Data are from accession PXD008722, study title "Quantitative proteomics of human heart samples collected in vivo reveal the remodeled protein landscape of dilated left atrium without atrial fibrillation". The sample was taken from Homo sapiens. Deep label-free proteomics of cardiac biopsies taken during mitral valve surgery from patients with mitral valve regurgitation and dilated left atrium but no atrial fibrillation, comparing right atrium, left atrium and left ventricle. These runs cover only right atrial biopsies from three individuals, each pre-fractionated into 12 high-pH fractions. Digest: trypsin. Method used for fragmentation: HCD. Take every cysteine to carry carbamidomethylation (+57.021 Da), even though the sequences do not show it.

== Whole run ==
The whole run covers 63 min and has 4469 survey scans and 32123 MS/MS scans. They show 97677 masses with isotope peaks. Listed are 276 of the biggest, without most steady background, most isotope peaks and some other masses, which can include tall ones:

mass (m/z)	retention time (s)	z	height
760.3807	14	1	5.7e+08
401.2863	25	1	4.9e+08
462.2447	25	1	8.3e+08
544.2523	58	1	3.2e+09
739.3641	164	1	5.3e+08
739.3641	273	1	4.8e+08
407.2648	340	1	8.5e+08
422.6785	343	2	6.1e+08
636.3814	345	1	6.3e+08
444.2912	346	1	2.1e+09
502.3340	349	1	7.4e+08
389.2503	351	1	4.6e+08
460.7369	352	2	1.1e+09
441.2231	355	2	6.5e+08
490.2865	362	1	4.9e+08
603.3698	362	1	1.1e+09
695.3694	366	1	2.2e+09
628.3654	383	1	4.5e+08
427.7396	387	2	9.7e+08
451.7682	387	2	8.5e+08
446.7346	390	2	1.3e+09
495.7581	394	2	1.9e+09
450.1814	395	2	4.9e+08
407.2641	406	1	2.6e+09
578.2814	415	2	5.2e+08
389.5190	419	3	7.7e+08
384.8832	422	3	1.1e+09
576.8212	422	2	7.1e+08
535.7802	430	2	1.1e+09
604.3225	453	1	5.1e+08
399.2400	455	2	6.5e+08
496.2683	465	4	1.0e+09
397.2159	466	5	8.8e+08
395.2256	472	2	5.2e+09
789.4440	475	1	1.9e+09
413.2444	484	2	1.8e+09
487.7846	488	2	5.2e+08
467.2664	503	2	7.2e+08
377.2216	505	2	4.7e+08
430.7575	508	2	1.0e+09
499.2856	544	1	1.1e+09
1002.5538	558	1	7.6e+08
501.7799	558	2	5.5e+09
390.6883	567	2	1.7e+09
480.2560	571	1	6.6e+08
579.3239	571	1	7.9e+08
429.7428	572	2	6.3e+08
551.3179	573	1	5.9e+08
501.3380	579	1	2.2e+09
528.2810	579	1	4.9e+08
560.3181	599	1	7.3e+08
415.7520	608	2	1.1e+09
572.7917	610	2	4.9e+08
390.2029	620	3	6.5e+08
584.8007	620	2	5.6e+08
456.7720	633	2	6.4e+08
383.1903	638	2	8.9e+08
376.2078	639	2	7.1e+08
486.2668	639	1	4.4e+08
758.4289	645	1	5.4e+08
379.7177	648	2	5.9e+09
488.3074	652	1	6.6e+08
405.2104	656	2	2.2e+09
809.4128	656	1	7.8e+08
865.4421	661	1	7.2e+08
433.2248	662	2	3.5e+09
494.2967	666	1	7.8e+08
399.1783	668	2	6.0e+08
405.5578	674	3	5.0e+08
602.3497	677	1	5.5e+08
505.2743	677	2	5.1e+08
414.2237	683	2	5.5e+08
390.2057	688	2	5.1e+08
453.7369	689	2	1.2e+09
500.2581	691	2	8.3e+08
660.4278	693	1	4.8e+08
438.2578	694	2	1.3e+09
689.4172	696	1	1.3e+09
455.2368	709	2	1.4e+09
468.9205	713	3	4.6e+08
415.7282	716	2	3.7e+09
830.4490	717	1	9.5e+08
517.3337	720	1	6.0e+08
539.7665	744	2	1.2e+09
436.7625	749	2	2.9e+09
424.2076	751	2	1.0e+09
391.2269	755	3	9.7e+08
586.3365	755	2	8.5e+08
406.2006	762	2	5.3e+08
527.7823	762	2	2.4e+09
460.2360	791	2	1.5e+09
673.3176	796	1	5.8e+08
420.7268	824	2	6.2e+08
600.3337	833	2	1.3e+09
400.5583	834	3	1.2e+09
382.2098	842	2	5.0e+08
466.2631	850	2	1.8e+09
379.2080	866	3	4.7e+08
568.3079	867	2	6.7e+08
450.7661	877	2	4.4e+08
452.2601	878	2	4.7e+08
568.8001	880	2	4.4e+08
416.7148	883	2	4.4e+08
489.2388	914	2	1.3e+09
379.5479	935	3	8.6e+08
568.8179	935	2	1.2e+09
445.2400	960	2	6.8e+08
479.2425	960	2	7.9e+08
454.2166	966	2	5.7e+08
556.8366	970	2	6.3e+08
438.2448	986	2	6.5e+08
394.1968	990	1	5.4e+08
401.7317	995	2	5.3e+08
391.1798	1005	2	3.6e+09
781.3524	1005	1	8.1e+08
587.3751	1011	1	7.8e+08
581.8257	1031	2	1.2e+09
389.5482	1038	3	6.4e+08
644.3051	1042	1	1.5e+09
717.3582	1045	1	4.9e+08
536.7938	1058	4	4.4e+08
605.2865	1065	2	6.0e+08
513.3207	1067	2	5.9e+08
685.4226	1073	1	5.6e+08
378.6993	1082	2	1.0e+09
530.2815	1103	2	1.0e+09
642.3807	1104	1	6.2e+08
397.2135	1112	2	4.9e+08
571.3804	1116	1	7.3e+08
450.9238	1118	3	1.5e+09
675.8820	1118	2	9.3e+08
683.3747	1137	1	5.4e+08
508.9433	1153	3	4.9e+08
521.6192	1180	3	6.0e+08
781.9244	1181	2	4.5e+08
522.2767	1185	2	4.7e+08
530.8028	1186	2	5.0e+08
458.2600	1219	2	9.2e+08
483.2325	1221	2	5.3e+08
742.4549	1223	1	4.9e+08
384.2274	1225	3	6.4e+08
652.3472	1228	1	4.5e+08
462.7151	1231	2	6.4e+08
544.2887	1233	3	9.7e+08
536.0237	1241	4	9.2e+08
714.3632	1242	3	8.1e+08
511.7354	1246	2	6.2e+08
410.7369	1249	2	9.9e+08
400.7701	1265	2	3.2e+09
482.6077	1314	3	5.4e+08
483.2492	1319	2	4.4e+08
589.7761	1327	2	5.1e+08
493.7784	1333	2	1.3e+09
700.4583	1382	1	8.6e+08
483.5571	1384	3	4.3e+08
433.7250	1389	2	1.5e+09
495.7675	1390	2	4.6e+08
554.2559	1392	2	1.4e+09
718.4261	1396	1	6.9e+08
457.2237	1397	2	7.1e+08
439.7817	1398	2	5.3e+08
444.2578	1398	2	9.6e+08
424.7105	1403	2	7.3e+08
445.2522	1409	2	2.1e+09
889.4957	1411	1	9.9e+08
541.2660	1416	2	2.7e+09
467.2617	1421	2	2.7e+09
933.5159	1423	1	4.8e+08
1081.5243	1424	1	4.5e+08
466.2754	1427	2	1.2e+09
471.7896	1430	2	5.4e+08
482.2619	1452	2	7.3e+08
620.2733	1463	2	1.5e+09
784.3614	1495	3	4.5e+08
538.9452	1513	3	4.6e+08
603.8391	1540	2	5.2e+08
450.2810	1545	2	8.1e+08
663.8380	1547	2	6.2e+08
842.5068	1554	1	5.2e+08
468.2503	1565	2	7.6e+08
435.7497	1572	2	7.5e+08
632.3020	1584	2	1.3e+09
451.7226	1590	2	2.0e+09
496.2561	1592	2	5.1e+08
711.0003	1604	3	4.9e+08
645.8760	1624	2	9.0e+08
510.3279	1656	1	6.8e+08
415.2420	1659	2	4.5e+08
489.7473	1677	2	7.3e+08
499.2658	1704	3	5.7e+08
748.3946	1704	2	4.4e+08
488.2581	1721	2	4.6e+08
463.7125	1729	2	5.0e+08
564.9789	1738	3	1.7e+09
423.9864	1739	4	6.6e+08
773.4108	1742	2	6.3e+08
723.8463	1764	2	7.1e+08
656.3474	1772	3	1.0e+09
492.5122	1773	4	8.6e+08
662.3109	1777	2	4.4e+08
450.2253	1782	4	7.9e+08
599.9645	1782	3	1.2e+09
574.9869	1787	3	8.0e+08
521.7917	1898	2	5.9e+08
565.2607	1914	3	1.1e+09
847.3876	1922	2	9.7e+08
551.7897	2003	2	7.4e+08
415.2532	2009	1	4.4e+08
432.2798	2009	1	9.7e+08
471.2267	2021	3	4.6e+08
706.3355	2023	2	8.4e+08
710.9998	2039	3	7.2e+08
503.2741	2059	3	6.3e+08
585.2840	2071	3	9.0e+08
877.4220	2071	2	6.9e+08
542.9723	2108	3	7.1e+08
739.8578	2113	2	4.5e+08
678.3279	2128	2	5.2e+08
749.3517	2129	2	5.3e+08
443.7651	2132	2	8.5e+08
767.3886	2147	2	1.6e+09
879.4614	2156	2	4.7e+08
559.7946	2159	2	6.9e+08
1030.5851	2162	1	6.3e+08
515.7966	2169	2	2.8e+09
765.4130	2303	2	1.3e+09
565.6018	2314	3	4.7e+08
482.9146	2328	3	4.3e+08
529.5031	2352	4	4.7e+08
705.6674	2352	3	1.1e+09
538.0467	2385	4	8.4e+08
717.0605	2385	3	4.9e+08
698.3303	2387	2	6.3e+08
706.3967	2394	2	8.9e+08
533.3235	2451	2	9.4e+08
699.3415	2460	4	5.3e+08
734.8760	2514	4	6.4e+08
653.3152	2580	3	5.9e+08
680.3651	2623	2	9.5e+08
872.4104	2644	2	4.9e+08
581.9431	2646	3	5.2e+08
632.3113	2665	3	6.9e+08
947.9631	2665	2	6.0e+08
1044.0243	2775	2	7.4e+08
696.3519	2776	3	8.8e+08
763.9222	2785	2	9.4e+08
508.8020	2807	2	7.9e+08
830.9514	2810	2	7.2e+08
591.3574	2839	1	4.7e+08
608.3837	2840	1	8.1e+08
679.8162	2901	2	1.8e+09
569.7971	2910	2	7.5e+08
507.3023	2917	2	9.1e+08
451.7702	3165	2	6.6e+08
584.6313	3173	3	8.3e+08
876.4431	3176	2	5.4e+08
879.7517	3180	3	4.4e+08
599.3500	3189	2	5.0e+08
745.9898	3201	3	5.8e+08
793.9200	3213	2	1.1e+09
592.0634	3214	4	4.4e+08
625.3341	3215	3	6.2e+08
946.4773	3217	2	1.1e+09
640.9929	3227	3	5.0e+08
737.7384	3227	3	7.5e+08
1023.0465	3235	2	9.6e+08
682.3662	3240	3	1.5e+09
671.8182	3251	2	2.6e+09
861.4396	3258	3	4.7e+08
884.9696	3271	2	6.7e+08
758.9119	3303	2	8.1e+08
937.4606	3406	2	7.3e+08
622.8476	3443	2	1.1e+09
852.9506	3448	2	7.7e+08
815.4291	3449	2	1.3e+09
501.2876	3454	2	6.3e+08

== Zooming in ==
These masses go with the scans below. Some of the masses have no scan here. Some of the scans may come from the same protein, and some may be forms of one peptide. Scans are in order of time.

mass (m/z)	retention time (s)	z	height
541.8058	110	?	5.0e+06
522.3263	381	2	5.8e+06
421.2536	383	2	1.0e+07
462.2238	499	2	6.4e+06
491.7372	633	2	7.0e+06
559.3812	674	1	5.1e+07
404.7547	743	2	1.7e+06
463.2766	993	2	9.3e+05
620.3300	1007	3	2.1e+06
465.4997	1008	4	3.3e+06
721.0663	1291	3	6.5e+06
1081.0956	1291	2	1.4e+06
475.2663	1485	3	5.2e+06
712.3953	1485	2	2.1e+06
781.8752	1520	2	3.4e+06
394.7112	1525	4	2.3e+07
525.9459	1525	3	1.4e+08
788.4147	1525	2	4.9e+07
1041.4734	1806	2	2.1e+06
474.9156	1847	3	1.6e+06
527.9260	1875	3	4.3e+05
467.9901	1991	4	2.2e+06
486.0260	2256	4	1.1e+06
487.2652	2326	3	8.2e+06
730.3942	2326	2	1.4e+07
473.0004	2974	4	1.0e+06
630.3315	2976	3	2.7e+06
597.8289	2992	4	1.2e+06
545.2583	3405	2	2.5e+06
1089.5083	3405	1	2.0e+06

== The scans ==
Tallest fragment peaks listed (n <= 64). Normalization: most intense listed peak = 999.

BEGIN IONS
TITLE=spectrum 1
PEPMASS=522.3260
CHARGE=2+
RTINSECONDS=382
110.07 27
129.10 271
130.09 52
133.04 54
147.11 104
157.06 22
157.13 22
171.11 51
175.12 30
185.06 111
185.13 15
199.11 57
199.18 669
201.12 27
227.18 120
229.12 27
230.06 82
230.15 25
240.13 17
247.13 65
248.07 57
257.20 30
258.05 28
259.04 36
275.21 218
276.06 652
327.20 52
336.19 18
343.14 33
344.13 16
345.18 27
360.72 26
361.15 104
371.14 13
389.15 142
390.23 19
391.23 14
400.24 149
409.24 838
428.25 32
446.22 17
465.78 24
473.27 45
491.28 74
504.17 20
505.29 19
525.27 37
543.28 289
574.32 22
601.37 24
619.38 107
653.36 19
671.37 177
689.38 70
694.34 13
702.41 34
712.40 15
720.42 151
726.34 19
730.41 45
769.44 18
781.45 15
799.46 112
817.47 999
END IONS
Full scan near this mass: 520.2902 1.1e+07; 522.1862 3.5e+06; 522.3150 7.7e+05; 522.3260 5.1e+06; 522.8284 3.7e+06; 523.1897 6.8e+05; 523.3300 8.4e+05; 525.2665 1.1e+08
Hits:
#1 LIPTKTDKK (99%)
Protein: Kinectin (KTN1, Q86UP2)
Marked peaks: y1 = 147.11, y2 = 275.21, y3 = 390.23, y4 = 491.28, y5 = 619.38, y6 = 720.42, y6²⁺ = 360.72, y7 = 817.47, y7²⁺ = 409.24, y8²⁺ = 465.78, b2 = 227.18, b7 = 769.44, y1-H2O = 129.10, y1-NH3 = 130.09, y2-H2O = 257.20, y4-H2O = 473.27, y5-H2O = 601.37, y6-H2O = 702.41, y7-H2O = 799.46, y7-H2O²⁺ = 400.24, a2 = 199.18, int. PT-CO = 171.11, int. PT = 199.11, int. TK = 230.15, int. PTK = 327.20, int. KTD = 345.18, int. PTKT = 428.25, int. TKTD = 446.22, int. PTKTD = 543.28, int. PTKTDK = 671.37

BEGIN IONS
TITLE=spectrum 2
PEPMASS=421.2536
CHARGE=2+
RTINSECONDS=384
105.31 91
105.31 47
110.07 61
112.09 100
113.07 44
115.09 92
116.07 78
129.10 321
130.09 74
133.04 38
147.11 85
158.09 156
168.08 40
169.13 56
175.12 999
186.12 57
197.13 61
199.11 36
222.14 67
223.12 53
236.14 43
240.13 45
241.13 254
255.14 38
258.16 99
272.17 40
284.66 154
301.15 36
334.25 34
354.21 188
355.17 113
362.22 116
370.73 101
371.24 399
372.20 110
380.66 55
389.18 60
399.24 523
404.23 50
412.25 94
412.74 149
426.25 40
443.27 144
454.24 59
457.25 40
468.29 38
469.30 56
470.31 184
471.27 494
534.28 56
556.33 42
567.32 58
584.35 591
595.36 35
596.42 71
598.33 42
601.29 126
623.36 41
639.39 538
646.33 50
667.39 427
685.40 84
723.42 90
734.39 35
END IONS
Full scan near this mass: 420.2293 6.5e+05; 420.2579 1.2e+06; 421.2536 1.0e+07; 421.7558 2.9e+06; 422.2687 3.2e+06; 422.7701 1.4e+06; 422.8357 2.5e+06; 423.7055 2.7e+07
Hits:
#1 TRNVPVR (99%)
Protein: Acylamino-acid-releasing enzyme (APEH, P13798) (or a close relative)
Marked peaks: y1 = 175.12, y3 = 371.24, y4 = 470.31, y5 = 584.35, y6²⁺ = 370.73, b2 = 258.16, b3 = 372.20, b4 = 471.27, b4²⁺ = 236.14, b5²⁺ = 284.66, b6 = 667.39, y1-NH3 = 158.09, y3-NH3 = 354.21, y5-NH3 = 567.32, y6-NH3 = 723.42, y6-NH3²⁺ = 362.22, b2-NH3 = 241.13, b3-NH3 = 355.17, b4-NH3 = 454.24, a4 = 443.27, a6 = 639.39, p-H2O²⁺ = 412.25, p-NH3²⁺ = 412.74, int. VP-CO = 169.13, int. VP = 197.13, immonium R-NH3 = 112.09

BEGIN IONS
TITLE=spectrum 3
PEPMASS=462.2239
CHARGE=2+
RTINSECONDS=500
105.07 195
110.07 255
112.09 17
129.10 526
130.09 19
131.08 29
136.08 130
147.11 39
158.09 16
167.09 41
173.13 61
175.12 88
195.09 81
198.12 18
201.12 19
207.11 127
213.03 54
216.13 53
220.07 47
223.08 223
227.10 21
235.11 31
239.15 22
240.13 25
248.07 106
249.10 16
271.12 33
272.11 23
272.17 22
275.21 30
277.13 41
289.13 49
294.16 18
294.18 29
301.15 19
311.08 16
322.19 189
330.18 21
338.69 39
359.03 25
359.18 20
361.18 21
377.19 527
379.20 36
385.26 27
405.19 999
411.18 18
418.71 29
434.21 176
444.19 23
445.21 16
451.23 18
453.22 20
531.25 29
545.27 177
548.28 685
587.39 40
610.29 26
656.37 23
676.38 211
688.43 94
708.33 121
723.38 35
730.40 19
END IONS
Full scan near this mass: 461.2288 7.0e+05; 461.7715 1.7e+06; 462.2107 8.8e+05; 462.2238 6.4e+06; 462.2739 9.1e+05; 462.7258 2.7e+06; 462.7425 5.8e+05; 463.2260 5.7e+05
Hits:
#1 SCKPEFR (99%)
Protein: EGF domain-specific O-linked N-acetylglucosamine transferase (EOGT, Q5NDL2)
Marked peaks: y1 = 175.12, y2 = 322.19, y3 = 451.23, y4 = 548.28, y5 = 676.38, y5²⁺ = 338.69, y6²⁺ = 418.71, b2 = 248.07, y1-NH3 = 158.09, y4-NH3 = 531.25, y5-NH3²⁺ = 330.18, a2 = 220.07, p-H2O²⁺ = 453.22, immonium R-NH3 = 112.09

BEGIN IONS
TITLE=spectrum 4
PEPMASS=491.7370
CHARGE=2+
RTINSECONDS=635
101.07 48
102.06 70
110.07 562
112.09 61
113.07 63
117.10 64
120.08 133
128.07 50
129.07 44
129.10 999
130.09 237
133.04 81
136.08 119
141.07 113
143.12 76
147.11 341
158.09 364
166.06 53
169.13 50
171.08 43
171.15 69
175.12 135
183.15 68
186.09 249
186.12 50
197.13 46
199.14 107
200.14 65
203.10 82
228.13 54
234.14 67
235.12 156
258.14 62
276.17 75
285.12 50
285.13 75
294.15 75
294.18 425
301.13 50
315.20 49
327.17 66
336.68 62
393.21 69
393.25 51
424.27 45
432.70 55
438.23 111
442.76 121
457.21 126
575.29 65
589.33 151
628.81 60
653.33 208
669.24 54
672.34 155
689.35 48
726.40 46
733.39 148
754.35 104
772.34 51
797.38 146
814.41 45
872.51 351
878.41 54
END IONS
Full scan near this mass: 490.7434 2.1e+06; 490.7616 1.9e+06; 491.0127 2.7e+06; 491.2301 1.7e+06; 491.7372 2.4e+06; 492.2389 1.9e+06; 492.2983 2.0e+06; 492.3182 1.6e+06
Hits:
#1 NAGSPVYM[Oxidation]K (99%)
Protein: Protein arginine methyltransferase NDUFAF7, mitochondrial (NDUFAF7, Q7L592)
Marked peaks: y1 = 147.11, y2 = 294.15, y3 = 457.21, y5 = 653.33, y5²⁺ = 327.17, y7 = 797.38, b2 = 186.09, y1-H2O = 129.10, y1-NH3 = 130.09, y3-CH4SO = 393.21, y5-CH4SO = 589.33, y7-CH4SO = 733.39, a2 = 158.09, immonium Y = 136.08

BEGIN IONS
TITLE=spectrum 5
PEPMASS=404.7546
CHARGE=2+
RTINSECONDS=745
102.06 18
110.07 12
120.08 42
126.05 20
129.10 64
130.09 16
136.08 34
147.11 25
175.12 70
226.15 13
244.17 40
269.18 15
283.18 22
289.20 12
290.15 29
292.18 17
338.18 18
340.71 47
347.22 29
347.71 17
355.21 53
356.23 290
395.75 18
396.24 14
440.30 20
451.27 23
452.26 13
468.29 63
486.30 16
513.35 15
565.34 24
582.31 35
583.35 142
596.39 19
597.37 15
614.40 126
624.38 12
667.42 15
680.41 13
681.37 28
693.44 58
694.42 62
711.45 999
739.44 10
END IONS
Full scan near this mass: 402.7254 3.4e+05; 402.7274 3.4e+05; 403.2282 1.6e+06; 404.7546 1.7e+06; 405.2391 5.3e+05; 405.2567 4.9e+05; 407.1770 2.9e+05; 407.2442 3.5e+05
Hits: none found

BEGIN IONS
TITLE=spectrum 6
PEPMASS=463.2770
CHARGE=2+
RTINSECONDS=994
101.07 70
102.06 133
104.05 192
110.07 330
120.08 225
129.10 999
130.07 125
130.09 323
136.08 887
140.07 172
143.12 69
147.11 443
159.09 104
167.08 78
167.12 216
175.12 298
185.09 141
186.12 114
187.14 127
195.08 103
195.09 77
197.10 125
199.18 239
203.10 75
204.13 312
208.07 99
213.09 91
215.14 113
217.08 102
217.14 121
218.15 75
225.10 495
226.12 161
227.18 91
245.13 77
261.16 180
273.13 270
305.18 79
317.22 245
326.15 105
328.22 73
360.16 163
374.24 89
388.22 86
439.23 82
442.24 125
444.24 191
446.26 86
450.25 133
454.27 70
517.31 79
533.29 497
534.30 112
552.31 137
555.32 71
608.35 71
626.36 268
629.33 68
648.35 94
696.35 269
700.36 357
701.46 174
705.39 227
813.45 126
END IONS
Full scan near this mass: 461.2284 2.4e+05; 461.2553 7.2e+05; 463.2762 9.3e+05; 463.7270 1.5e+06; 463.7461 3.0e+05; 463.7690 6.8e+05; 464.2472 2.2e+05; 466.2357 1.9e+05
Hits:
#1 SHTLLLNK (99%)
Protein: Pentatricopeptide repeat-containing protein 2, mitochondrial (PTCD2, Q8WV60)
Marked peaks: y1 = 147.11, y2 = 261.16, y3 = 374.24, y6 = 701.46, b2 = 225.10, b3 = 326.15, b4 = 439.23, b5 = 552.31, y1-H2O = 129.10, y1-NH3 = 130.09, b5-H2O = 534.30, a2 = 197.10, p-H2O²⁺ = 454.27, int. TLL = 328.22, immonium H = 110.07

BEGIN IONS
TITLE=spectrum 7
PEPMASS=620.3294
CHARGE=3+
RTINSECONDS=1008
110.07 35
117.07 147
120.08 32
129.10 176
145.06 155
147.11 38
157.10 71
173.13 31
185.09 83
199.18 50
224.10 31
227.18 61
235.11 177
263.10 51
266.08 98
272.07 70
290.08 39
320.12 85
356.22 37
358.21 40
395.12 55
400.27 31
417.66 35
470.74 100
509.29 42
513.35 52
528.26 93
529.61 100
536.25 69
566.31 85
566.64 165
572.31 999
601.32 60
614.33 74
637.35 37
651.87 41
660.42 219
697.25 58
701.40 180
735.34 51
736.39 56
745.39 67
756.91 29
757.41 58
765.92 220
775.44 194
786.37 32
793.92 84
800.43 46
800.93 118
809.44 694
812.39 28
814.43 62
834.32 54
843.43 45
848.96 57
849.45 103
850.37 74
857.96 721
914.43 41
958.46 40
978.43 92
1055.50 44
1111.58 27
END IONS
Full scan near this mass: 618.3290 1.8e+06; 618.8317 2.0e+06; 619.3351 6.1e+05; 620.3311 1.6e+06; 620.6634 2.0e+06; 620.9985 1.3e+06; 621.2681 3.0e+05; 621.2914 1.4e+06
Hits:
#1 GSPSEVRENKDFIRPK (99%)
Protein: Serine/threonine-protein kinase DCLK1 (DCLK1, O15075)
Marked peaks: y1 = 147.11, y3 = 400.27, y4 = 513.35, y5 = 660.42, y6 = 775.44, y8²⁺ = 509.29, y10²⁺ = 651.87, y11²⁺ = 701.40, y12²⁺ = 765.92, y13²⁺ = 809.44, y14²⁺ = 857.96, y14³⁺ = 572.31, y15³⁺ = 601.32, b2 = 145.06, y1-H2O = 129.10, y12-H2O²⁺ = 756.91, y12-NH3²⁺ = 757.41, y13-H2O²⁺ = 800.43, y13-NH3²⁺ = 800.93, y14-H2O²⁺ = 848.96, y14-NH3²⁺ = 849.45, b3-H2O = 224.10, a2 = 117.07, p-H2O³⁺ = 614.33, int. SP-CO = 157.10, int. SP = 185.09, int. DF-CO = 235.11, int. DF = 263.10, immonium F = 120.08

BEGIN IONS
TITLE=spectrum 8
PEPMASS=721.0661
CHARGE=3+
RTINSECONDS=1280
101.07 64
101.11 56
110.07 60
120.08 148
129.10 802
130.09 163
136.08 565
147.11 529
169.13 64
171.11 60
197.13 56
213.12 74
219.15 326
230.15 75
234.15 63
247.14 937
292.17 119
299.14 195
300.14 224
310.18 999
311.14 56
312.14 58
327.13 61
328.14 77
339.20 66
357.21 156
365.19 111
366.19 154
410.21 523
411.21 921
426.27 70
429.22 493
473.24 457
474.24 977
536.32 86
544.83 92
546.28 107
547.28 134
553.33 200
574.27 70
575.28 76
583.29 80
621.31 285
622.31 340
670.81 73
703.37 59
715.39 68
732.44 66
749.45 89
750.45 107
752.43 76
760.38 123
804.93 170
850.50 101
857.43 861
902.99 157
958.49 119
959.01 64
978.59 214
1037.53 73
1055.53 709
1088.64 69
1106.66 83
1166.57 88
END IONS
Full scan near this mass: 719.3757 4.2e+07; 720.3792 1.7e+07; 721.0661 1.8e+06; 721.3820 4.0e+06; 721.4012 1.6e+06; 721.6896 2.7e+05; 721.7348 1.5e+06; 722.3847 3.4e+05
Hits:
#1 KVEPVPVTKQPTPPSEAAASK (99%)
Protein: Kinectin (KTN1, Q86UP2)
Marked peaks: y1 = 147.11, y2 = 234.15, y8 = 760.38, y9 = 857.43, y9²⁺ = 429.22, y10 = 958.49, y11 = 1055.53, y16²⁺ = 804.93, y18²⁺ = 902.99, b3 = 357.21, b5 = 553.33, b7 = 749.45, b8 = 850.50, b9 = 978.59, b10 = 1106.66, y1-H2O = 129.10, y1-NH3 = 130.09, y11-H2O = 1037.53, y12-NH3 = 1166.57, y12-H2O²⁺ = 583.29, y19-NH3²⁺ = 959.01, b3-H2O = 339.20, b10-H2O = 1088.64, b10-H2O²⁺ = 544.83, a1 = 101.11, p-NH3³⁺ = 715.39, int. PVTK = 426.27, immonium Q = 101.07

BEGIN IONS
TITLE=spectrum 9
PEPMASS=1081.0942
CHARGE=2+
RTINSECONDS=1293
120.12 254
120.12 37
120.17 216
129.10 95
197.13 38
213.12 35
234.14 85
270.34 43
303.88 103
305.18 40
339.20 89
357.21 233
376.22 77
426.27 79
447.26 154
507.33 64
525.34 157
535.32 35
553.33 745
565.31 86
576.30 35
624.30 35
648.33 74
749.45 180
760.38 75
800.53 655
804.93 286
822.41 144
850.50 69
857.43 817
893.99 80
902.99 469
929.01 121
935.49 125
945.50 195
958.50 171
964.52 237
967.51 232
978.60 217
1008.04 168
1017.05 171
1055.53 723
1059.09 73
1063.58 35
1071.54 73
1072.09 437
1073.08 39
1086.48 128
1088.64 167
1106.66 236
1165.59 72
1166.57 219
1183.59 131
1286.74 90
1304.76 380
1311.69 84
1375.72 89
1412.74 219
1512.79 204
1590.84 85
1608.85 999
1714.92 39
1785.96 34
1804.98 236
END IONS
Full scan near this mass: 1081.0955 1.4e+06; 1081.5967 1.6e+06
Same neutral mass as scan 8, at another charge and at about the same time. Shared peaks include scan 8's b9, b10, y2, y8, y9, y11, y16²⁺ and y18²⁺.
Hits:
#1 KVEPVPVTKQPTPPSEAAASK (99%)
Protein: Kinectin (KTN1, Q86UP2)
Marked peaks: y2 = 234.14, y3 = 305.18, y4 = 376.22, y5 = 447.26, y6 = 576.30, y8 = 760.38, y9 = 857.43, y11 = 1055.53, y12 = 1183.59, y13 = 1311.69, y14 = 1412.74, y16 = 1608.85, y16²⁺ = 804.93, y18 = 1804.98, y18²⁺ = 902.99, y19²⁺ = 967.51, y20²⁺ = 1017.05, b3 = 357.21, b5 = 553.33, b7 = 749.45, b8 = 850.50, b9 = 978.60, b10 = 1106.66, b12 = 1304.76, b16 = 1714.92, b17 = 1785.96, b18²⁺ = 929.01, b19²⁺ = 964.52, b20²⁺ = 1008.04, y1-H2O = 129.10, y12-H2O = 1165.59, y12-NH3 = 1166.57, y16-H2O = 1590.84, y18-H2O²⁺ = 893.99, b3-H2O = 339.20, b5-H2O = 535.32, b10-H2O = 1088.64, b12-H2O = 1286.74, a5 = 525.34, p-H2O²⁺ = 1072.09, int. PV = 197.13, int. PVTK = 426.27

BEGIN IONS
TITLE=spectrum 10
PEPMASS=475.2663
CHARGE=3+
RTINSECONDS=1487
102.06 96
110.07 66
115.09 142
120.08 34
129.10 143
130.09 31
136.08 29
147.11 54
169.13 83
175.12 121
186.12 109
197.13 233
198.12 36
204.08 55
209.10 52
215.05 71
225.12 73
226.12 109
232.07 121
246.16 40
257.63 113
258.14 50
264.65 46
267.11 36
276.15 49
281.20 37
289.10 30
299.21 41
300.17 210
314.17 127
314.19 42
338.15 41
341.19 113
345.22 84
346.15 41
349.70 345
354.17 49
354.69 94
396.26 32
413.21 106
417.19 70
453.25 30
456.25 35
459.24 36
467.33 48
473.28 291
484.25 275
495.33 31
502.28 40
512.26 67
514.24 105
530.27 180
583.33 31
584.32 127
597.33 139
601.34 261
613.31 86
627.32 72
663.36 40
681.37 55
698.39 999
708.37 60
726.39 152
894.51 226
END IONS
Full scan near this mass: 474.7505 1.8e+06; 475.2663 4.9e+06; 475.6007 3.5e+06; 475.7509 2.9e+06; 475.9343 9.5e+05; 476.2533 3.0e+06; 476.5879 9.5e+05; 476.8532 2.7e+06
Hits:
#1 ACGKIPVPQQVAR (99%)
Protein: Leucine--tRNA ligase, mitochondrial (LARS2, Q15031)
Marked peaks: y1 = 175.12, y2 = 246.16, y3 = 345.22, y4 = 473.28, y5 = 601.34, y6 = 698.39, y6²⁺ = 349.70, y8 = 894.51, b2 = 232.07, b3 = 289.10, b4 = 417.19, b5 = 530.27, b6 = 627.32, b6²⁺ = 314.17, b7 = 726.39, y4-NH3 = 456.25, y5-NH3 = 584.32, y6-NH3 = 681.37, y6-NH3²⁺ = 341.19, b5-H2O = 512.26, a2 = 204.08, a5 = 502.28, int. PV-CO = 169.13, int. GK = 186.12, int. PV = 197.13, int. PQ-CO = 198.12, int. PQ = 226.12, int. GKI = 299.21, int. CGK = 346.15, int. GKIP = 396.26, int. VPQQ = 453.25, int. CGKI = 459.24

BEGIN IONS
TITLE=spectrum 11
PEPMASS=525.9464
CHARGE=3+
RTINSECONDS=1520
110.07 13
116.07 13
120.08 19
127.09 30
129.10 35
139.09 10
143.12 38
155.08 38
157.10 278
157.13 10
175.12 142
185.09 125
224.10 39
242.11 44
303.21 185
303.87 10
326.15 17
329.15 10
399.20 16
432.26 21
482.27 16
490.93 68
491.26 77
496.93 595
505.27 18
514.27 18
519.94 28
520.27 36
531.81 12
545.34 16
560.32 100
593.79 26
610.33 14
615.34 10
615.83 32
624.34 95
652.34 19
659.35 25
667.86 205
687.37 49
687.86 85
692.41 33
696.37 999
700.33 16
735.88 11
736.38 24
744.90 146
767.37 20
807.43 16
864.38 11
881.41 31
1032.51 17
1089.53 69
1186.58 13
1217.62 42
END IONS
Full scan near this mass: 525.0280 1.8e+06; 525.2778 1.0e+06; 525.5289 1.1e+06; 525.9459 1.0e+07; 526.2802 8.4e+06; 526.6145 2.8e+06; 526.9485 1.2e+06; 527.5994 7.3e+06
Hits:
#1 SPGSQGVRDFIEKR (99%)
Protein: NADH dehydrogenase [ubiquinone] 1 alpha subcomplex subunit 2 (NDUFA2, O43678)
Marked peaks: y1 = 175.12, y2 = 303.21, y3 = 432.26, y4 = 545.34, y5 = 692.41, y6 = 807.43, y7²⁺ = 482.27, y8²⁺ = 531.81, y9²⁺ = 560.32, y10²⁺ = 624.34, y11²⁺ = 667.86, y12²⁺ = 696.37, y13²⁺ = 744.90, y13³⁺ = 496.93, b2 = 185.09, b3 = 242.11, b4 = 329.15, y10-H2O²⁺ = 615.34, y10-NH3²⁺ = 615.83, y11-NH3²⁺ = 659.35, y12-H2O²⁺ = 687.37, y12-NH3²⁺ = 687.86, y13-NH3²⁺ = 736.38, b3-H2O = 224.10, a2 = 157.10, p-H2O³⁺ = 519.94, p-NH3³⁺ = 520.27, int. PG-CO = 127.09, int. PG = 155.08, immonium F = 120.08

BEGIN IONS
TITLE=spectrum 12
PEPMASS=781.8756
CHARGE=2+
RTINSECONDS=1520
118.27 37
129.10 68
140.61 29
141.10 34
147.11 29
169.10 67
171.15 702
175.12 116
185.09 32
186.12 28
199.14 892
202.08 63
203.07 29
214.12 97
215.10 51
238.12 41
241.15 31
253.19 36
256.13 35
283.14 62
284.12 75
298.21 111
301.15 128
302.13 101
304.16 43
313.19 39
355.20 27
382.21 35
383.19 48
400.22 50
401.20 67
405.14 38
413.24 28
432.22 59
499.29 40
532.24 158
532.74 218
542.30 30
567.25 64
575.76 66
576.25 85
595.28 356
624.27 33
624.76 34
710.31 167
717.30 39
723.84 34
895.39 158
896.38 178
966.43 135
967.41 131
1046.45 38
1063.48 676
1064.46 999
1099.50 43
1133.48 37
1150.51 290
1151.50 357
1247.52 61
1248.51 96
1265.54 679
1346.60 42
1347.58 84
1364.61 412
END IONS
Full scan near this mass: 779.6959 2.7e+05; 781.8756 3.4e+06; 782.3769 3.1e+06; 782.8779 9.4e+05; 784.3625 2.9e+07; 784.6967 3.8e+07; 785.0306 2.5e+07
Hits:
#1 VVVN[Deamidated]SPANADYQER (50%)
#2 VVVNSPAN[Deamidated]ADYQER (45%)
The site of the modification is ambiguous.
Protein: Isoform 2 of LIM domain-binding protein 3 (LDB3, O75112-2)
Marked peaks (first sequence): y1 = 175.12, y2 = 304.16, y3 = 432.22, y4 = 595.28, y5 = 710.31, y7 = 895.39, y8 = 966.43, y9 = 1063.48, y9²⁺ = 532.24, y10 = 1150.51, y10²⁺ = 575.76, y11 = 1265.54, y12 = 1364.61, b2 = 199.14, b3 = 298.21, b4 = 413.24, y9-NH3 = 1046.45, y10-NH3 = 1133.48, y10-NH3²⁺ = 567.25, y11-H2O = 1247.52, y11-NH3 = 1248.51, y11-H2O²⁺ = 624.27, y11-NH3²⁺ = 624.76, y12-H2O = 1346.60, y12-NH3 = 1347.58, a2 = 171.15, int. PA-CO = 141.10, int. PA = 169.10, int. SP = 185.09, int. N[Deamidated]S = 203.07, int. VN[Deamidated] = 215.10, int. SPA-H2O = 238.12, int. SPA = 256.13, int. PAN = 283.14, int. VN[Deamidated]S-H2O = 284.12, int. VN[Deamidated]S = 302.13, int. VVN[Deamidated]S = 401.20

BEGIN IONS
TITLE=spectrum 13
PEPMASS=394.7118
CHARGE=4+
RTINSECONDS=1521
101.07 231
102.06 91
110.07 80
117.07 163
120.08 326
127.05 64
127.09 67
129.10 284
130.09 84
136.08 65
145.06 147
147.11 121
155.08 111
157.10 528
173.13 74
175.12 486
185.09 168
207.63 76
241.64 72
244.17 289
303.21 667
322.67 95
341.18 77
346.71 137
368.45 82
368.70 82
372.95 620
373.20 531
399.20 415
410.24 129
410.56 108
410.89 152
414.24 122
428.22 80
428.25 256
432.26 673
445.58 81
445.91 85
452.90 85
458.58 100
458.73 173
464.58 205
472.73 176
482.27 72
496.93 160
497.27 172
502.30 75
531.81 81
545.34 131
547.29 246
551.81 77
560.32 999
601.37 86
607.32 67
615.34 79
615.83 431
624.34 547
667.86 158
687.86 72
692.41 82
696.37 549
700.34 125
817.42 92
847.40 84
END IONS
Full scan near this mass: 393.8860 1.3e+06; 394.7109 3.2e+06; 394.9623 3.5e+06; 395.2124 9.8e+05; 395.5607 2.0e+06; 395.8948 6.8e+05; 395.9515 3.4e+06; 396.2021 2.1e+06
The same neutral mass as scan 11, in a different charge state and at about the same time. Recurring here: scan 11's y5, y7²⁺, y8²⁺, y9²⁺, y10²⁺, y11²⁺, y12²⁺ and y13³⁺.
Hits:
#1 SPGSQGVRDFIEKR (99%)
Protein: NADH dehydrogenase [ubiquinone] 1 alpha subcomplex subunit 2 (NDUFA2, O43678)
Marked peaks: y1 = 175.12, y2 = 303.21, y3 = 432.26, y4 = 545.34, y5 = 692.41, y5²⁺ = 346.71, y7²⁺ = 482.27, y8²⁺ = 531.81, y9²⁺ = 560.32, y10²⁺ = 624.34, y11²⁺ = 667.86, y11³⁺ = 445.58, y12²⁺ = 696.37, y12³⁺ = 464.58, y13³⁺ = 496.93, y13⁴⁺ = 372.95, b2 = 185.09, y3-H2O = 414.24, y3-H2O²⁺ = 207.63, y9-NH3²⁺ = 551.81, y10-H2O²⁺ = 615.34, y10-NH3²⁺ = 615.83, y12-NH3²⁺ = 687.86, a2 = 157.10, int. GS-CO = 117.07, int. GS-H2O = 127.05, int. PG-CO = 127.09, int. GS = 145.06, int. PG = 155.08, int. GVRD = 428.22, immonium Q = 101.07, immonium E = 102.06, immonium F = 120.08, y13⁴⁺+i = 373.20, y11³⁺+i = 445.91, y13³⁺+i = 497.27

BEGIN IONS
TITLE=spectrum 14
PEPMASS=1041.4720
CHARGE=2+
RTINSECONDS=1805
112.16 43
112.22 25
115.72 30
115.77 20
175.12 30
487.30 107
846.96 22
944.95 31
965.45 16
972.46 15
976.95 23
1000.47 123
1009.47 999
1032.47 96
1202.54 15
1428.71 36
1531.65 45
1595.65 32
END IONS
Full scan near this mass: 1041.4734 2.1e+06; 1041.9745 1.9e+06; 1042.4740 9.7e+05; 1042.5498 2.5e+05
Hits:
#1 EREMVATQQEM[Oxidation]MDAQLR (50%)
#2 EREMVATQQEMM[Oxidation]DAQLR (40%)
#3 anything else (10%)
The site of the modification is ambiguous.
Protein: NADH dehydrogenase [ubiquinone] 1 beta subcomplex subunit 7 (NDUFB7, P17568)
Marked peaks (first sequence): y1 = 175.12, y4 = 487.30, y16²⁺ = 976.95, b10 = 1202.54, b13 = 1595.65, y16-CH4SO²⁺ = 944.95, b13-CH4SO = 1531.65, p-CH4SO²⁺ = 1009.47, p-H2O²⁺ = 1032.47

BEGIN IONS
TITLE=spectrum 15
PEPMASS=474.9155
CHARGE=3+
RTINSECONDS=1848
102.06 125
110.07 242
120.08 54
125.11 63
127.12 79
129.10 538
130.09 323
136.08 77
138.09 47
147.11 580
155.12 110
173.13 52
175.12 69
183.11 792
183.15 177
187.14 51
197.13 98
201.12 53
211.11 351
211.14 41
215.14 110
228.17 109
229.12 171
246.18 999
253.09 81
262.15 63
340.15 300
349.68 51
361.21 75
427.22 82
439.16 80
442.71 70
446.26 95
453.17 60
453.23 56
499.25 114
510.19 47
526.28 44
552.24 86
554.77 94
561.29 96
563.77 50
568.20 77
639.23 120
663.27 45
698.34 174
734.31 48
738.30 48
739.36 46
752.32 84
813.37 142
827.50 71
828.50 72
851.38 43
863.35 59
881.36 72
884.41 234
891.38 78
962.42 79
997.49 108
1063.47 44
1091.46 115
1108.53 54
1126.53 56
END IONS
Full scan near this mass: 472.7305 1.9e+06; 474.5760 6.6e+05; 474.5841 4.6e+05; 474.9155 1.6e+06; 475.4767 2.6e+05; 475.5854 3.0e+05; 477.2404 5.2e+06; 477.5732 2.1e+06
Hits: no peptide assigned

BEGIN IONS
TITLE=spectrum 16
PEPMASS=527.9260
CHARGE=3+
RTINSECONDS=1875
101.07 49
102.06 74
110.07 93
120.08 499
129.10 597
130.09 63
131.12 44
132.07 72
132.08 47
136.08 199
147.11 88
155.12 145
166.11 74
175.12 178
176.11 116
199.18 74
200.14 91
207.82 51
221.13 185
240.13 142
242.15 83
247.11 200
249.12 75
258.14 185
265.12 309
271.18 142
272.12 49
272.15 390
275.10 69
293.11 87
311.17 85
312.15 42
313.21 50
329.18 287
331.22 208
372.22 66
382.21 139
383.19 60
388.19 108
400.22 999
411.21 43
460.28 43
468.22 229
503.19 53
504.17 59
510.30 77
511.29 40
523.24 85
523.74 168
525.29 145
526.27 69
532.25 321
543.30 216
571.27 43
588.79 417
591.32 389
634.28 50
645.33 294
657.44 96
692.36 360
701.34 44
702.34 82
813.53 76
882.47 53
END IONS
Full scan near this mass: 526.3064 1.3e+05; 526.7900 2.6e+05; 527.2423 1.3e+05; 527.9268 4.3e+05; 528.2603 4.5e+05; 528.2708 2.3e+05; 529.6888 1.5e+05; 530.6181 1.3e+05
Hits:
#1 EYLLQYNDPN[Deamidated]RR (99%)
Protein: NADH dehydrogenase [ubiquinone] 1 beta subcomplex subunit 4 (NDUFB4, O95168)
Marked peaks: y1 = 175.12, y2 = 331.22, y2²⁺ = 166.11, y4 = 543.30, y4²⁺ = 272.15, y7²⁺ = 468.22, y8²⁺ = 532.25, y9²⁺ = 588.79, y10²⁺ = 645.33, b2 = 293.11, y2-H2O = 313.21, y4-H2O = 525.29, y4-NH3 = 526.27, y8-H2O²⁺ = 523.24, y8-NH3²⁺ = 523.74, b2-H2O = 275.10, b3-H2O = 388.19, a1 = 102.06, a2 = 265.12, immonium Q = 101.07, immonium Y = 136.08

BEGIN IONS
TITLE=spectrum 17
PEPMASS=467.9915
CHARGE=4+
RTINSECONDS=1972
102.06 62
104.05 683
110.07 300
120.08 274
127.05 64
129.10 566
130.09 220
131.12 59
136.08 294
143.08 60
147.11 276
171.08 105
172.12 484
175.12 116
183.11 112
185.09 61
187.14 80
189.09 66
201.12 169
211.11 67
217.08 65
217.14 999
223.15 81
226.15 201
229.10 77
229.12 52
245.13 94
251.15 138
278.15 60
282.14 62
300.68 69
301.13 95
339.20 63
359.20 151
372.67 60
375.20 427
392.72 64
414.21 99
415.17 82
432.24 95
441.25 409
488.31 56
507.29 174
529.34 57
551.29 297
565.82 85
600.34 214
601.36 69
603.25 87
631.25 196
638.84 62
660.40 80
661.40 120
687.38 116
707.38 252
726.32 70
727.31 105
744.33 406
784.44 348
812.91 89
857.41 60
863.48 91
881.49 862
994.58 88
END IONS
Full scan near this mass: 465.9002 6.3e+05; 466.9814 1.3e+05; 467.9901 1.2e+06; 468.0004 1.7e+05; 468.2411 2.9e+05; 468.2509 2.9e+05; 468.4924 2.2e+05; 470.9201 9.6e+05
Hits:
#1 MLN[Deamidated]TNYHLPPSPKPMK (50%)
#2 MLNTN[Deamidated]YHLPPSPKPMK (45%)
The site of the modification is ambiguous.
Protein: ATP synthase F(0) complex subunit 8 (MT-ATP8, P03928)
Marked peaks (first sequence): y1 = 147.11, y2 = 278.15, y3 = 375.20, y5²⁺ = 300.68, y6 = 687.38, y7 = 784.44, y7²⁺ = 392.72, y8 = 881.49, y8²⁺ = 441.25, y9 = 994.58, y14²⁺ = 812.91, b2 = 245.13, y1-H2O = 129.10, y1-NH3 = 130.09, y8-H2O = 863.48, a2 = 217.14, int. PS = 185.09, int. N[Deamidated]T-CO = 189.09, int. LN[Deamidated]-CO = 201.12, int. N[Deamidated]T = 217.08, int. HL-CO = 223.15, int. PK = 226.15, int. PM = 229.10, int. LN[Deamidated] = 229.12, int. HL = 251.15, int. PPS = 282.14, int. YH = 301.13, int. YHL = 414.21, int. NYH = 415.17, int. PPSPK = 507.29, immonium M = 104.05, immonium H = 110.07, immonium Y = 136.08

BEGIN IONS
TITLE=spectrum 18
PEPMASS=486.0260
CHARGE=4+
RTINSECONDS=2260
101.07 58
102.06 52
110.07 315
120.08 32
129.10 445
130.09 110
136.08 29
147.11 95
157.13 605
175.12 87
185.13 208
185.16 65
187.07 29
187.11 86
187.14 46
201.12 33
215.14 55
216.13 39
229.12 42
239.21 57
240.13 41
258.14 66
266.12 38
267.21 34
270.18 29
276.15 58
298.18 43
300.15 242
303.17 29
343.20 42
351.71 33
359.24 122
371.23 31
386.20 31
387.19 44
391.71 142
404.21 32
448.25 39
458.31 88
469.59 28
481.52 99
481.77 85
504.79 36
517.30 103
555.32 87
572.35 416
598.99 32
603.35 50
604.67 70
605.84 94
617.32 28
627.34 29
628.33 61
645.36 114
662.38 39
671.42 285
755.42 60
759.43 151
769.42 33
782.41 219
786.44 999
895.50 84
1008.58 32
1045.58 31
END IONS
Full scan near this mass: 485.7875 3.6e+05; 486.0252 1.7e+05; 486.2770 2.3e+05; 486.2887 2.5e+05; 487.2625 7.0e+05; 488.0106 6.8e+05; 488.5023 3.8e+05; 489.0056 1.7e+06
Hits:
#1 KSSKGELTTLIHQLQEK as its M+1 isotope (99%)
Protein: Kinectin (KTN1, Q86UP2)
Marked peaks: y1 = 147.11, y2 = 276.15, y3 = 404.21, y4 = 517.30, y5 = 645.36, y6 = 782.41, y6²⁺ = 391.71, y7 = 895.50, y7²⁺ = 448.25, y8 = 1008.58, y8²⁺ = 504.79, y9²⁺ = 555.32, y10²⁺ = 605.84, y11²⁺ = 662.38, y13²⁺ = 755.42, y16³⁺ = 604.67, b2 = 216.13, b3 = 303.17, b6 = 617.32, b10 = 1045.58, y1-H2O = 129.10, y1-NH3 = 130.09, y2-H2O = 258.14, y3-H2O = 386.20, y3-NH3 = 387.19, y5-H2O = 627.34, y5-NH3 = 628.33, p-NH3⁴⁺ = 481.52, int. GEL = 300.15, immonium Q = 101.07, immonium E = 102.06, immonium H = 110.07, p-NH3⁴⁺+i = 481.77

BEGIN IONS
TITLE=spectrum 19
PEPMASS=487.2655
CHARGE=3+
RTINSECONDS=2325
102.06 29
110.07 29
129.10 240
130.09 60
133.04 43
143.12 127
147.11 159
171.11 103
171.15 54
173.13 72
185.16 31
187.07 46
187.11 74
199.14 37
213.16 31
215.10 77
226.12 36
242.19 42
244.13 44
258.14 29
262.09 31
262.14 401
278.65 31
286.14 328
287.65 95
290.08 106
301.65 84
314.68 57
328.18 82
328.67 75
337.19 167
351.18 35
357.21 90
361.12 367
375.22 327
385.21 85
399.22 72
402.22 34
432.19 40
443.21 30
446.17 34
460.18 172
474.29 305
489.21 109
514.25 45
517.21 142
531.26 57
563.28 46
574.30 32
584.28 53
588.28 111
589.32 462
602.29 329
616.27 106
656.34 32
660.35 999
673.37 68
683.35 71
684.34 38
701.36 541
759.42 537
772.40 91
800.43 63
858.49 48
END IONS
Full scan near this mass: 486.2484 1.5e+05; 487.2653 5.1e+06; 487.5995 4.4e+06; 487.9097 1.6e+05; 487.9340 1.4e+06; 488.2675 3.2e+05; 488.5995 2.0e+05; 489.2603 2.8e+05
Hits:
#1 LKCEAVVADVLDK (99%)
Protein: Peroxisomal multifunctional enzyme type 2 (HSD17B4, P51659)
Marked peaks: y1 = 147.11, y2 = 262.14, y3 = 375.22, y4 = 474.29, y5 = 589.32, y6 = 660.35, y7 = 759.42, y8 = 858.49, b2 = 242.19, b3 = 402.22, b4 = 531.26, b5 = 602.29, b5²⁺ = 301.65, b6 = 701.36, b6²⁺ = 351.18, b7 = 800.43, y1-H2O = 129.10, y1-NH3 = 130.09, y2-H2O = 244.13, y3-H2O = 357.21, b5-H2O = 584.28, b6-H2O = 683.35, b6-NH3 = 684.34, a5 = 574.30, a6 = 673.37, int. AV-CO = 143.12, int. AV = 171.11, int. VV-CO = 171.15, int. VL-CO = 185.16, int. AD = 187.07, int. DV-CO = 187.11, int. VV = 199.14, int. VL = 213.16, int. DV = 215.10, int. CE-CO = 262.09, int. VAD = 286.14, int. CE = 290.08, int. DVL = 328.18, int. CEA = 361.12, int. VVAD = 385.21, int. EAVV = 399.22, int. DVLD = 443.21, int. CEAV = 460.18, int. KCEA = 489.21, immonium E = 102.06, immonium C(cam) = 133.04

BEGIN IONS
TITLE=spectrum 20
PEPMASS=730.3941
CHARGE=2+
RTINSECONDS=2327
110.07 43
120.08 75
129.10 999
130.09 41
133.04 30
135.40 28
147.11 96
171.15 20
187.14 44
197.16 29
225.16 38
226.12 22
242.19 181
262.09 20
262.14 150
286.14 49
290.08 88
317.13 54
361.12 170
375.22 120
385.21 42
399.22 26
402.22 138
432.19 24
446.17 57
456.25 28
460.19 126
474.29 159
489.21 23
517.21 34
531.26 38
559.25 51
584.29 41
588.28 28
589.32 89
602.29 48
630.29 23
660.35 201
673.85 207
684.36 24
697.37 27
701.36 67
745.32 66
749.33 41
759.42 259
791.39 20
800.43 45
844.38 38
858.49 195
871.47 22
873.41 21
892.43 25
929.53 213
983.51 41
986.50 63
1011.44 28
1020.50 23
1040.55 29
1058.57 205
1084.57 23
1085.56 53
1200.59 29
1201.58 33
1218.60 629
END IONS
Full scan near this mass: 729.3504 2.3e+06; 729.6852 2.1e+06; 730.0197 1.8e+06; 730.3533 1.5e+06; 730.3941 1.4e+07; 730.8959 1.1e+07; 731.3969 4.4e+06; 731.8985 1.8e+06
The same neutral mass as scan 19, in a different charge state and at about the same time. The peaks in common include that scan's y1, y2, y3, y4, y5, y6, y7 and y8.
Hits:
#1 LKCEAVVADVLDK (99%)
Protein: Peroxisomal multifunctional enzyme type 2 (HSD17B4, P51659)
Marked peaks: y1 = 147.11, y2 = 262.14, y3 = 375.22, y4 = 474.29, y5 = 589.32, y6 = 660.35, y7 = 759.42, y8 = 858.49, y9 = 929.53, y10 = 1058.57, y11 = 1218.60, y12²⁺ = 673.85, b2 = 242.19, b3 = 402.22, b4 = 531.26, b5 = 602.29, b6 = 701.36, b7 = 800.43, b8 = 871.47, b9 = 986.50, b10 = 1085.56, y1-H2O = 129.10, y1-NH3 = 130.09, y10-H2O = 1040.55, y11-H2O = 1200.59, y11-NH3 = 1201.58, b2-NH3 = 225.16, b5-H2O = 584.29, int. CE-CO = 262.09, int. VAD = 286.14, int. CE = 290.08, int. CEA = 361.12, int. VVAD = 385.21, int. EAVV = 399.22, int. CEAV = 460.19, int. KCEA = 489.21, immonium C(cam) = 133.04

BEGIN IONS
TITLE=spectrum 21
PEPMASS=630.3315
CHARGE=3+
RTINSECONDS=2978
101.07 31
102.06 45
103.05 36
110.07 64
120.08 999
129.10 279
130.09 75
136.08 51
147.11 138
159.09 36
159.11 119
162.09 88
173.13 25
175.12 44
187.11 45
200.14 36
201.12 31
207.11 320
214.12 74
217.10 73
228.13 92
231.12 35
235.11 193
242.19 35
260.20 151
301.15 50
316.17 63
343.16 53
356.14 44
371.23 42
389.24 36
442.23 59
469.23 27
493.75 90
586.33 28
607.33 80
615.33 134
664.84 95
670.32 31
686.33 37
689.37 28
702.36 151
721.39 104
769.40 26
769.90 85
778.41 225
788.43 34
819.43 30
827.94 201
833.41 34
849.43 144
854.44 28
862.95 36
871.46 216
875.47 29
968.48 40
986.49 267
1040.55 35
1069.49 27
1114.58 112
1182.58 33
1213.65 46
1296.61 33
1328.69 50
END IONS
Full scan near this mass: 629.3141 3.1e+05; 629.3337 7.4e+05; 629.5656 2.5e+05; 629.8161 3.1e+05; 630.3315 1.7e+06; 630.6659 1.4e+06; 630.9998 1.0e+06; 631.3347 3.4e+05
Hits:
#1 FSVNLDVKHFSPEELK (99%)
Protein: Alpha-crystallin B chain (CRYAB, P02511)
Marked peaks: y1 = 147.11, y2 = 260.20, y3 = 389.24, y5 = 615.33, y6 = 702.36, y7 = 849.43, y8 = 986.49, y8²⁺ = 493.75, y9 = 1114.58, y10 = 1213.65, y10²⁺ = 607.33, y11 = 1328.69, y11²⁺ = 664.84, y12²⁺ = 721.39, y13²⁺ = 778.41, y14²⁺ = 827.94, y15²⁺ = 871.46, b2 = 235.11, b9 = 1040.55, y1-H2O = 129.10, y1-NH3 = 130.09, y2-H2O = 242.19, y3-H2O = 371.23, y8-H2O = 968.48, y13-H2O²⁺ = 769.40, y13-NH3²⁺ = 769.90, y14-NH3²⁺ = 819.43, b2-H2O = 217.10, b3-H2O = 316.17, a2 = 207.11, int. SV-CO = 159.11, int. SV = 187.11, int. NL-CO = 200.14, int. VN = 214.12, int. NL = 228.13, int. SVN = 301.15, int. NLD = 343.16, int. PEE = 356.14, int. VNLD = 442.23, int. PEEL = 469.23, immonium E = 102.06, immonium H = 110.07, immonium F = 120.08

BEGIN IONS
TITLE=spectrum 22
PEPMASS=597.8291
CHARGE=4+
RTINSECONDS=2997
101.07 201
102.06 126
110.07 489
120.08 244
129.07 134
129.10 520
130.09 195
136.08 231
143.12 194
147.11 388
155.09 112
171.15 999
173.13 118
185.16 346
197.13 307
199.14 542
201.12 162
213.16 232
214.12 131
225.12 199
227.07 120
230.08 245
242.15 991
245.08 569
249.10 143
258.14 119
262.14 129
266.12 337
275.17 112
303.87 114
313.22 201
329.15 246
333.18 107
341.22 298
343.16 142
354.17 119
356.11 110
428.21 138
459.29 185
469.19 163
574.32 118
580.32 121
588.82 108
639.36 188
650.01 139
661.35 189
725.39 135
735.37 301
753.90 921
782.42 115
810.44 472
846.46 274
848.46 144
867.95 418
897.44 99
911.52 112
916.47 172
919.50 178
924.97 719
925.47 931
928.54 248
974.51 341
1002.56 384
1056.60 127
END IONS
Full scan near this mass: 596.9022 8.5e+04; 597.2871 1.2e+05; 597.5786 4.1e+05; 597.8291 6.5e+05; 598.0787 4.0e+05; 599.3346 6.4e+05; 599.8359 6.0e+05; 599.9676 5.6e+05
Hits:
#1 GALVVVNDLGGDFKGVGKGSLAADK as its M+1 isotope (99%)
Protein: Peroxisomal multifunctional enzyme type 2 (HSD17B4, P51659)
Marked peaks: y1 = 147.11, y2 = 262.14, y3 = 333.18, y7 = 661.35, y9 = 846.46, y11 = 1002.56, y13²⁺ = 639.36, y15²⁺ = 725.39, y16²⁺ = 753.90, y17²⁺ = 810.44, y18²⁺ = 867.95, y19²⁺ = 924.97, y20²⁺ = 974.51, y20³⁺ = 650.01, b2 = 129.07, b3 = 242.15, b4 = 341.22, y1-H2O = 129.10, y1-NH3 = 130.09, y19-NH3²⁺ = 916.47, a2 = 101.07, a4 = 313.22, int. VV-CO = 171.15, int. SL-CO = 173.13, int. LV-CO = 185.16, int. VV = 199.14, int. SL = 201.12, int. LV = 213.16, int. VN = 214.12, int. ND = 230.08, int. GSL = 258.14, int. VND = 329.15, int. NDL = 343.16, int. VVND = 428.21, immonium F = 120.08, y19²⁺+i = 925.47

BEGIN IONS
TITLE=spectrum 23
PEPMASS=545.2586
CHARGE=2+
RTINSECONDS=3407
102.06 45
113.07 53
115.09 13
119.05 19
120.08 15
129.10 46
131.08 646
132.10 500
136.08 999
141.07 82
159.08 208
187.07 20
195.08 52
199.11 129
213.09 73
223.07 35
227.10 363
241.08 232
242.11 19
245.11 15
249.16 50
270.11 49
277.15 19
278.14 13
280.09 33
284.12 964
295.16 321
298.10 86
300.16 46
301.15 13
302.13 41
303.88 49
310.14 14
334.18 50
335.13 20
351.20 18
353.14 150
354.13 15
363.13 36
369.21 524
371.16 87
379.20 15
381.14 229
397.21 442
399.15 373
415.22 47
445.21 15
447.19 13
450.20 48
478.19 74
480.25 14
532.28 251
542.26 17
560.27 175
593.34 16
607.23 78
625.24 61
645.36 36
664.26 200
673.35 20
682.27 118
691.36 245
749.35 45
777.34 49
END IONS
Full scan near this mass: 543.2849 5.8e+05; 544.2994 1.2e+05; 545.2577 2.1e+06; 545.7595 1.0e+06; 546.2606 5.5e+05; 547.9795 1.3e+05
Hits:
#1 [Gln->pyro-Glu]-QEGTPEGLYL (99%)
Protein: 26S proteasome regulatory subunit 4 (PSMC1, P62191)
Marked peaks: y1 = 132.10, y2 = 295.16, y6 = 691.36, b2 = 241.08, b3 = 298.10, b4 = 399.15, b6 = 625.24, b7 = 682.27, y2-H2O = 277.15, y6-H2O = 673.35, b2-H2O = 223.07, b3-H2O = 280.09, b4-H2O = 381.14, b5-H2O = 478.19, b6-H2O = 607.23, b7-H2O = 664.26, b8-H2O = 777.34, a2 = 213.09, a3 = 270.11, a4 = 371.16, int. GT-CO = 131.08, int. GT-H2O = 141.07, int. GT = 159.08, int. EG = 187.07, int. TP = 199.11, int. PE = 227.10, int. PEG = 284.12, int. EGL = 300.16, int. GLY = 334.18, int. PEGL = 397.21, int. PEGLY = 560.27, immonium E = 102.06, immonium Y = 136.08

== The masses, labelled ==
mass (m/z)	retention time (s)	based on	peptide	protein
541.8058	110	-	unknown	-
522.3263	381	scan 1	LIPTKTDKK	KTN1
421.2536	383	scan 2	TRNVPVR	APEH (or a close relative)
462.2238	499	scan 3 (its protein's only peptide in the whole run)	SCKPEFR	EOGT (rests on one peptide)
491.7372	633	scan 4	NAGSPVYM[Oxidation]K	NDUFAF7
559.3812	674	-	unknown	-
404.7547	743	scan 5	unknown	-
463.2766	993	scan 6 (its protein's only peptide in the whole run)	SHTLLLNK	PTCD2 (rests on one peptide)
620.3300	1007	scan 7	GSPSEVRENKDFIRPK	DCLK1
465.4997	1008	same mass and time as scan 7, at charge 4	GSPSEVRENKDFIRPK	DCLK1
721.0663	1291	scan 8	KVEPVPVTKQPTPPSEAAASK	KTN1
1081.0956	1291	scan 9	KVEPVPVTKQPTPPSEAAASK	KTN1
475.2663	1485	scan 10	ACGKIPVPQQVAR	LARS2
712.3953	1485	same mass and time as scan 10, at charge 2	ACGKIPVPQQVAR	LARS2
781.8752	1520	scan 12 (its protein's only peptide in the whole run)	VVVN[Deamidated]SPANADYQER (site uncertain)	LDB3 (rests on one peptide)
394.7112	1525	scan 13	SPGSQGVRDFIEKR	NDUFA2
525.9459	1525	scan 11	SPGSQGVRDFIEKR	NDUFA2
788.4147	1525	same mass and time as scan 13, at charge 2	SPGSQGVRDFIEKR	NDUFA2
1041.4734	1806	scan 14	EREMVATQQEM[Oxidation]MDAQLR (site uncertain)	NDUFB7
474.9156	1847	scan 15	unknown	-
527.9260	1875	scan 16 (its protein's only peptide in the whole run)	EYLLQYNDPN[Deamidated]RR	NDUFB4 (rests on one peptide)
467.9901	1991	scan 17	MLN[Deamidated]TNYHLPPSPKPMK (site uncertain)	MT-ATP8
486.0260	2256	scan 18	KSSKGELTTLIHQLQEK as its M+1 isotope	KTN1
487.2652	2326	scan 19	LKCEAVVADVLDK	HSD17B4
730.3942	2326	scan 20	LKCEAVVADVLDK	HSD17B4
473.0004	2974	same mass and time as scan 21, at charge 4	FSVNLDVKHFSPEELK	CRYAB
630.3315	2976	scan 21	FSVNLDVKHFSPEELK	CRYAB
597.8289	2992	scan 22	GALVVVNDLGGDFKGVGKGSLAADK as its M+1 isotope	HSD17B4
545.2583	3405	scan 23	[Gln->pyro-Glu]-QEGTPEGLYL	PSMC1
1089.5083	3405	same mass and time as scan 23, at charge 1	[Gln->pyro-Glu]-QEGTPEGLYL	PSMC1

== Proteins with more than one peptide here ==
- Scans 1, 8, 9 and 18: 3 peptides of Kinectin (KTN1, Q86UP2). These scans cover residues 47-55, 142-162 and 321-337 of its 1357 residues.
- Scans 19, 20 and 22: 2 peptides of Peroxisomal multifunctional enzyme type 2 (HSD17B4, P51659). These scans cover residues 33-57 and 423-435 of its 736 residues.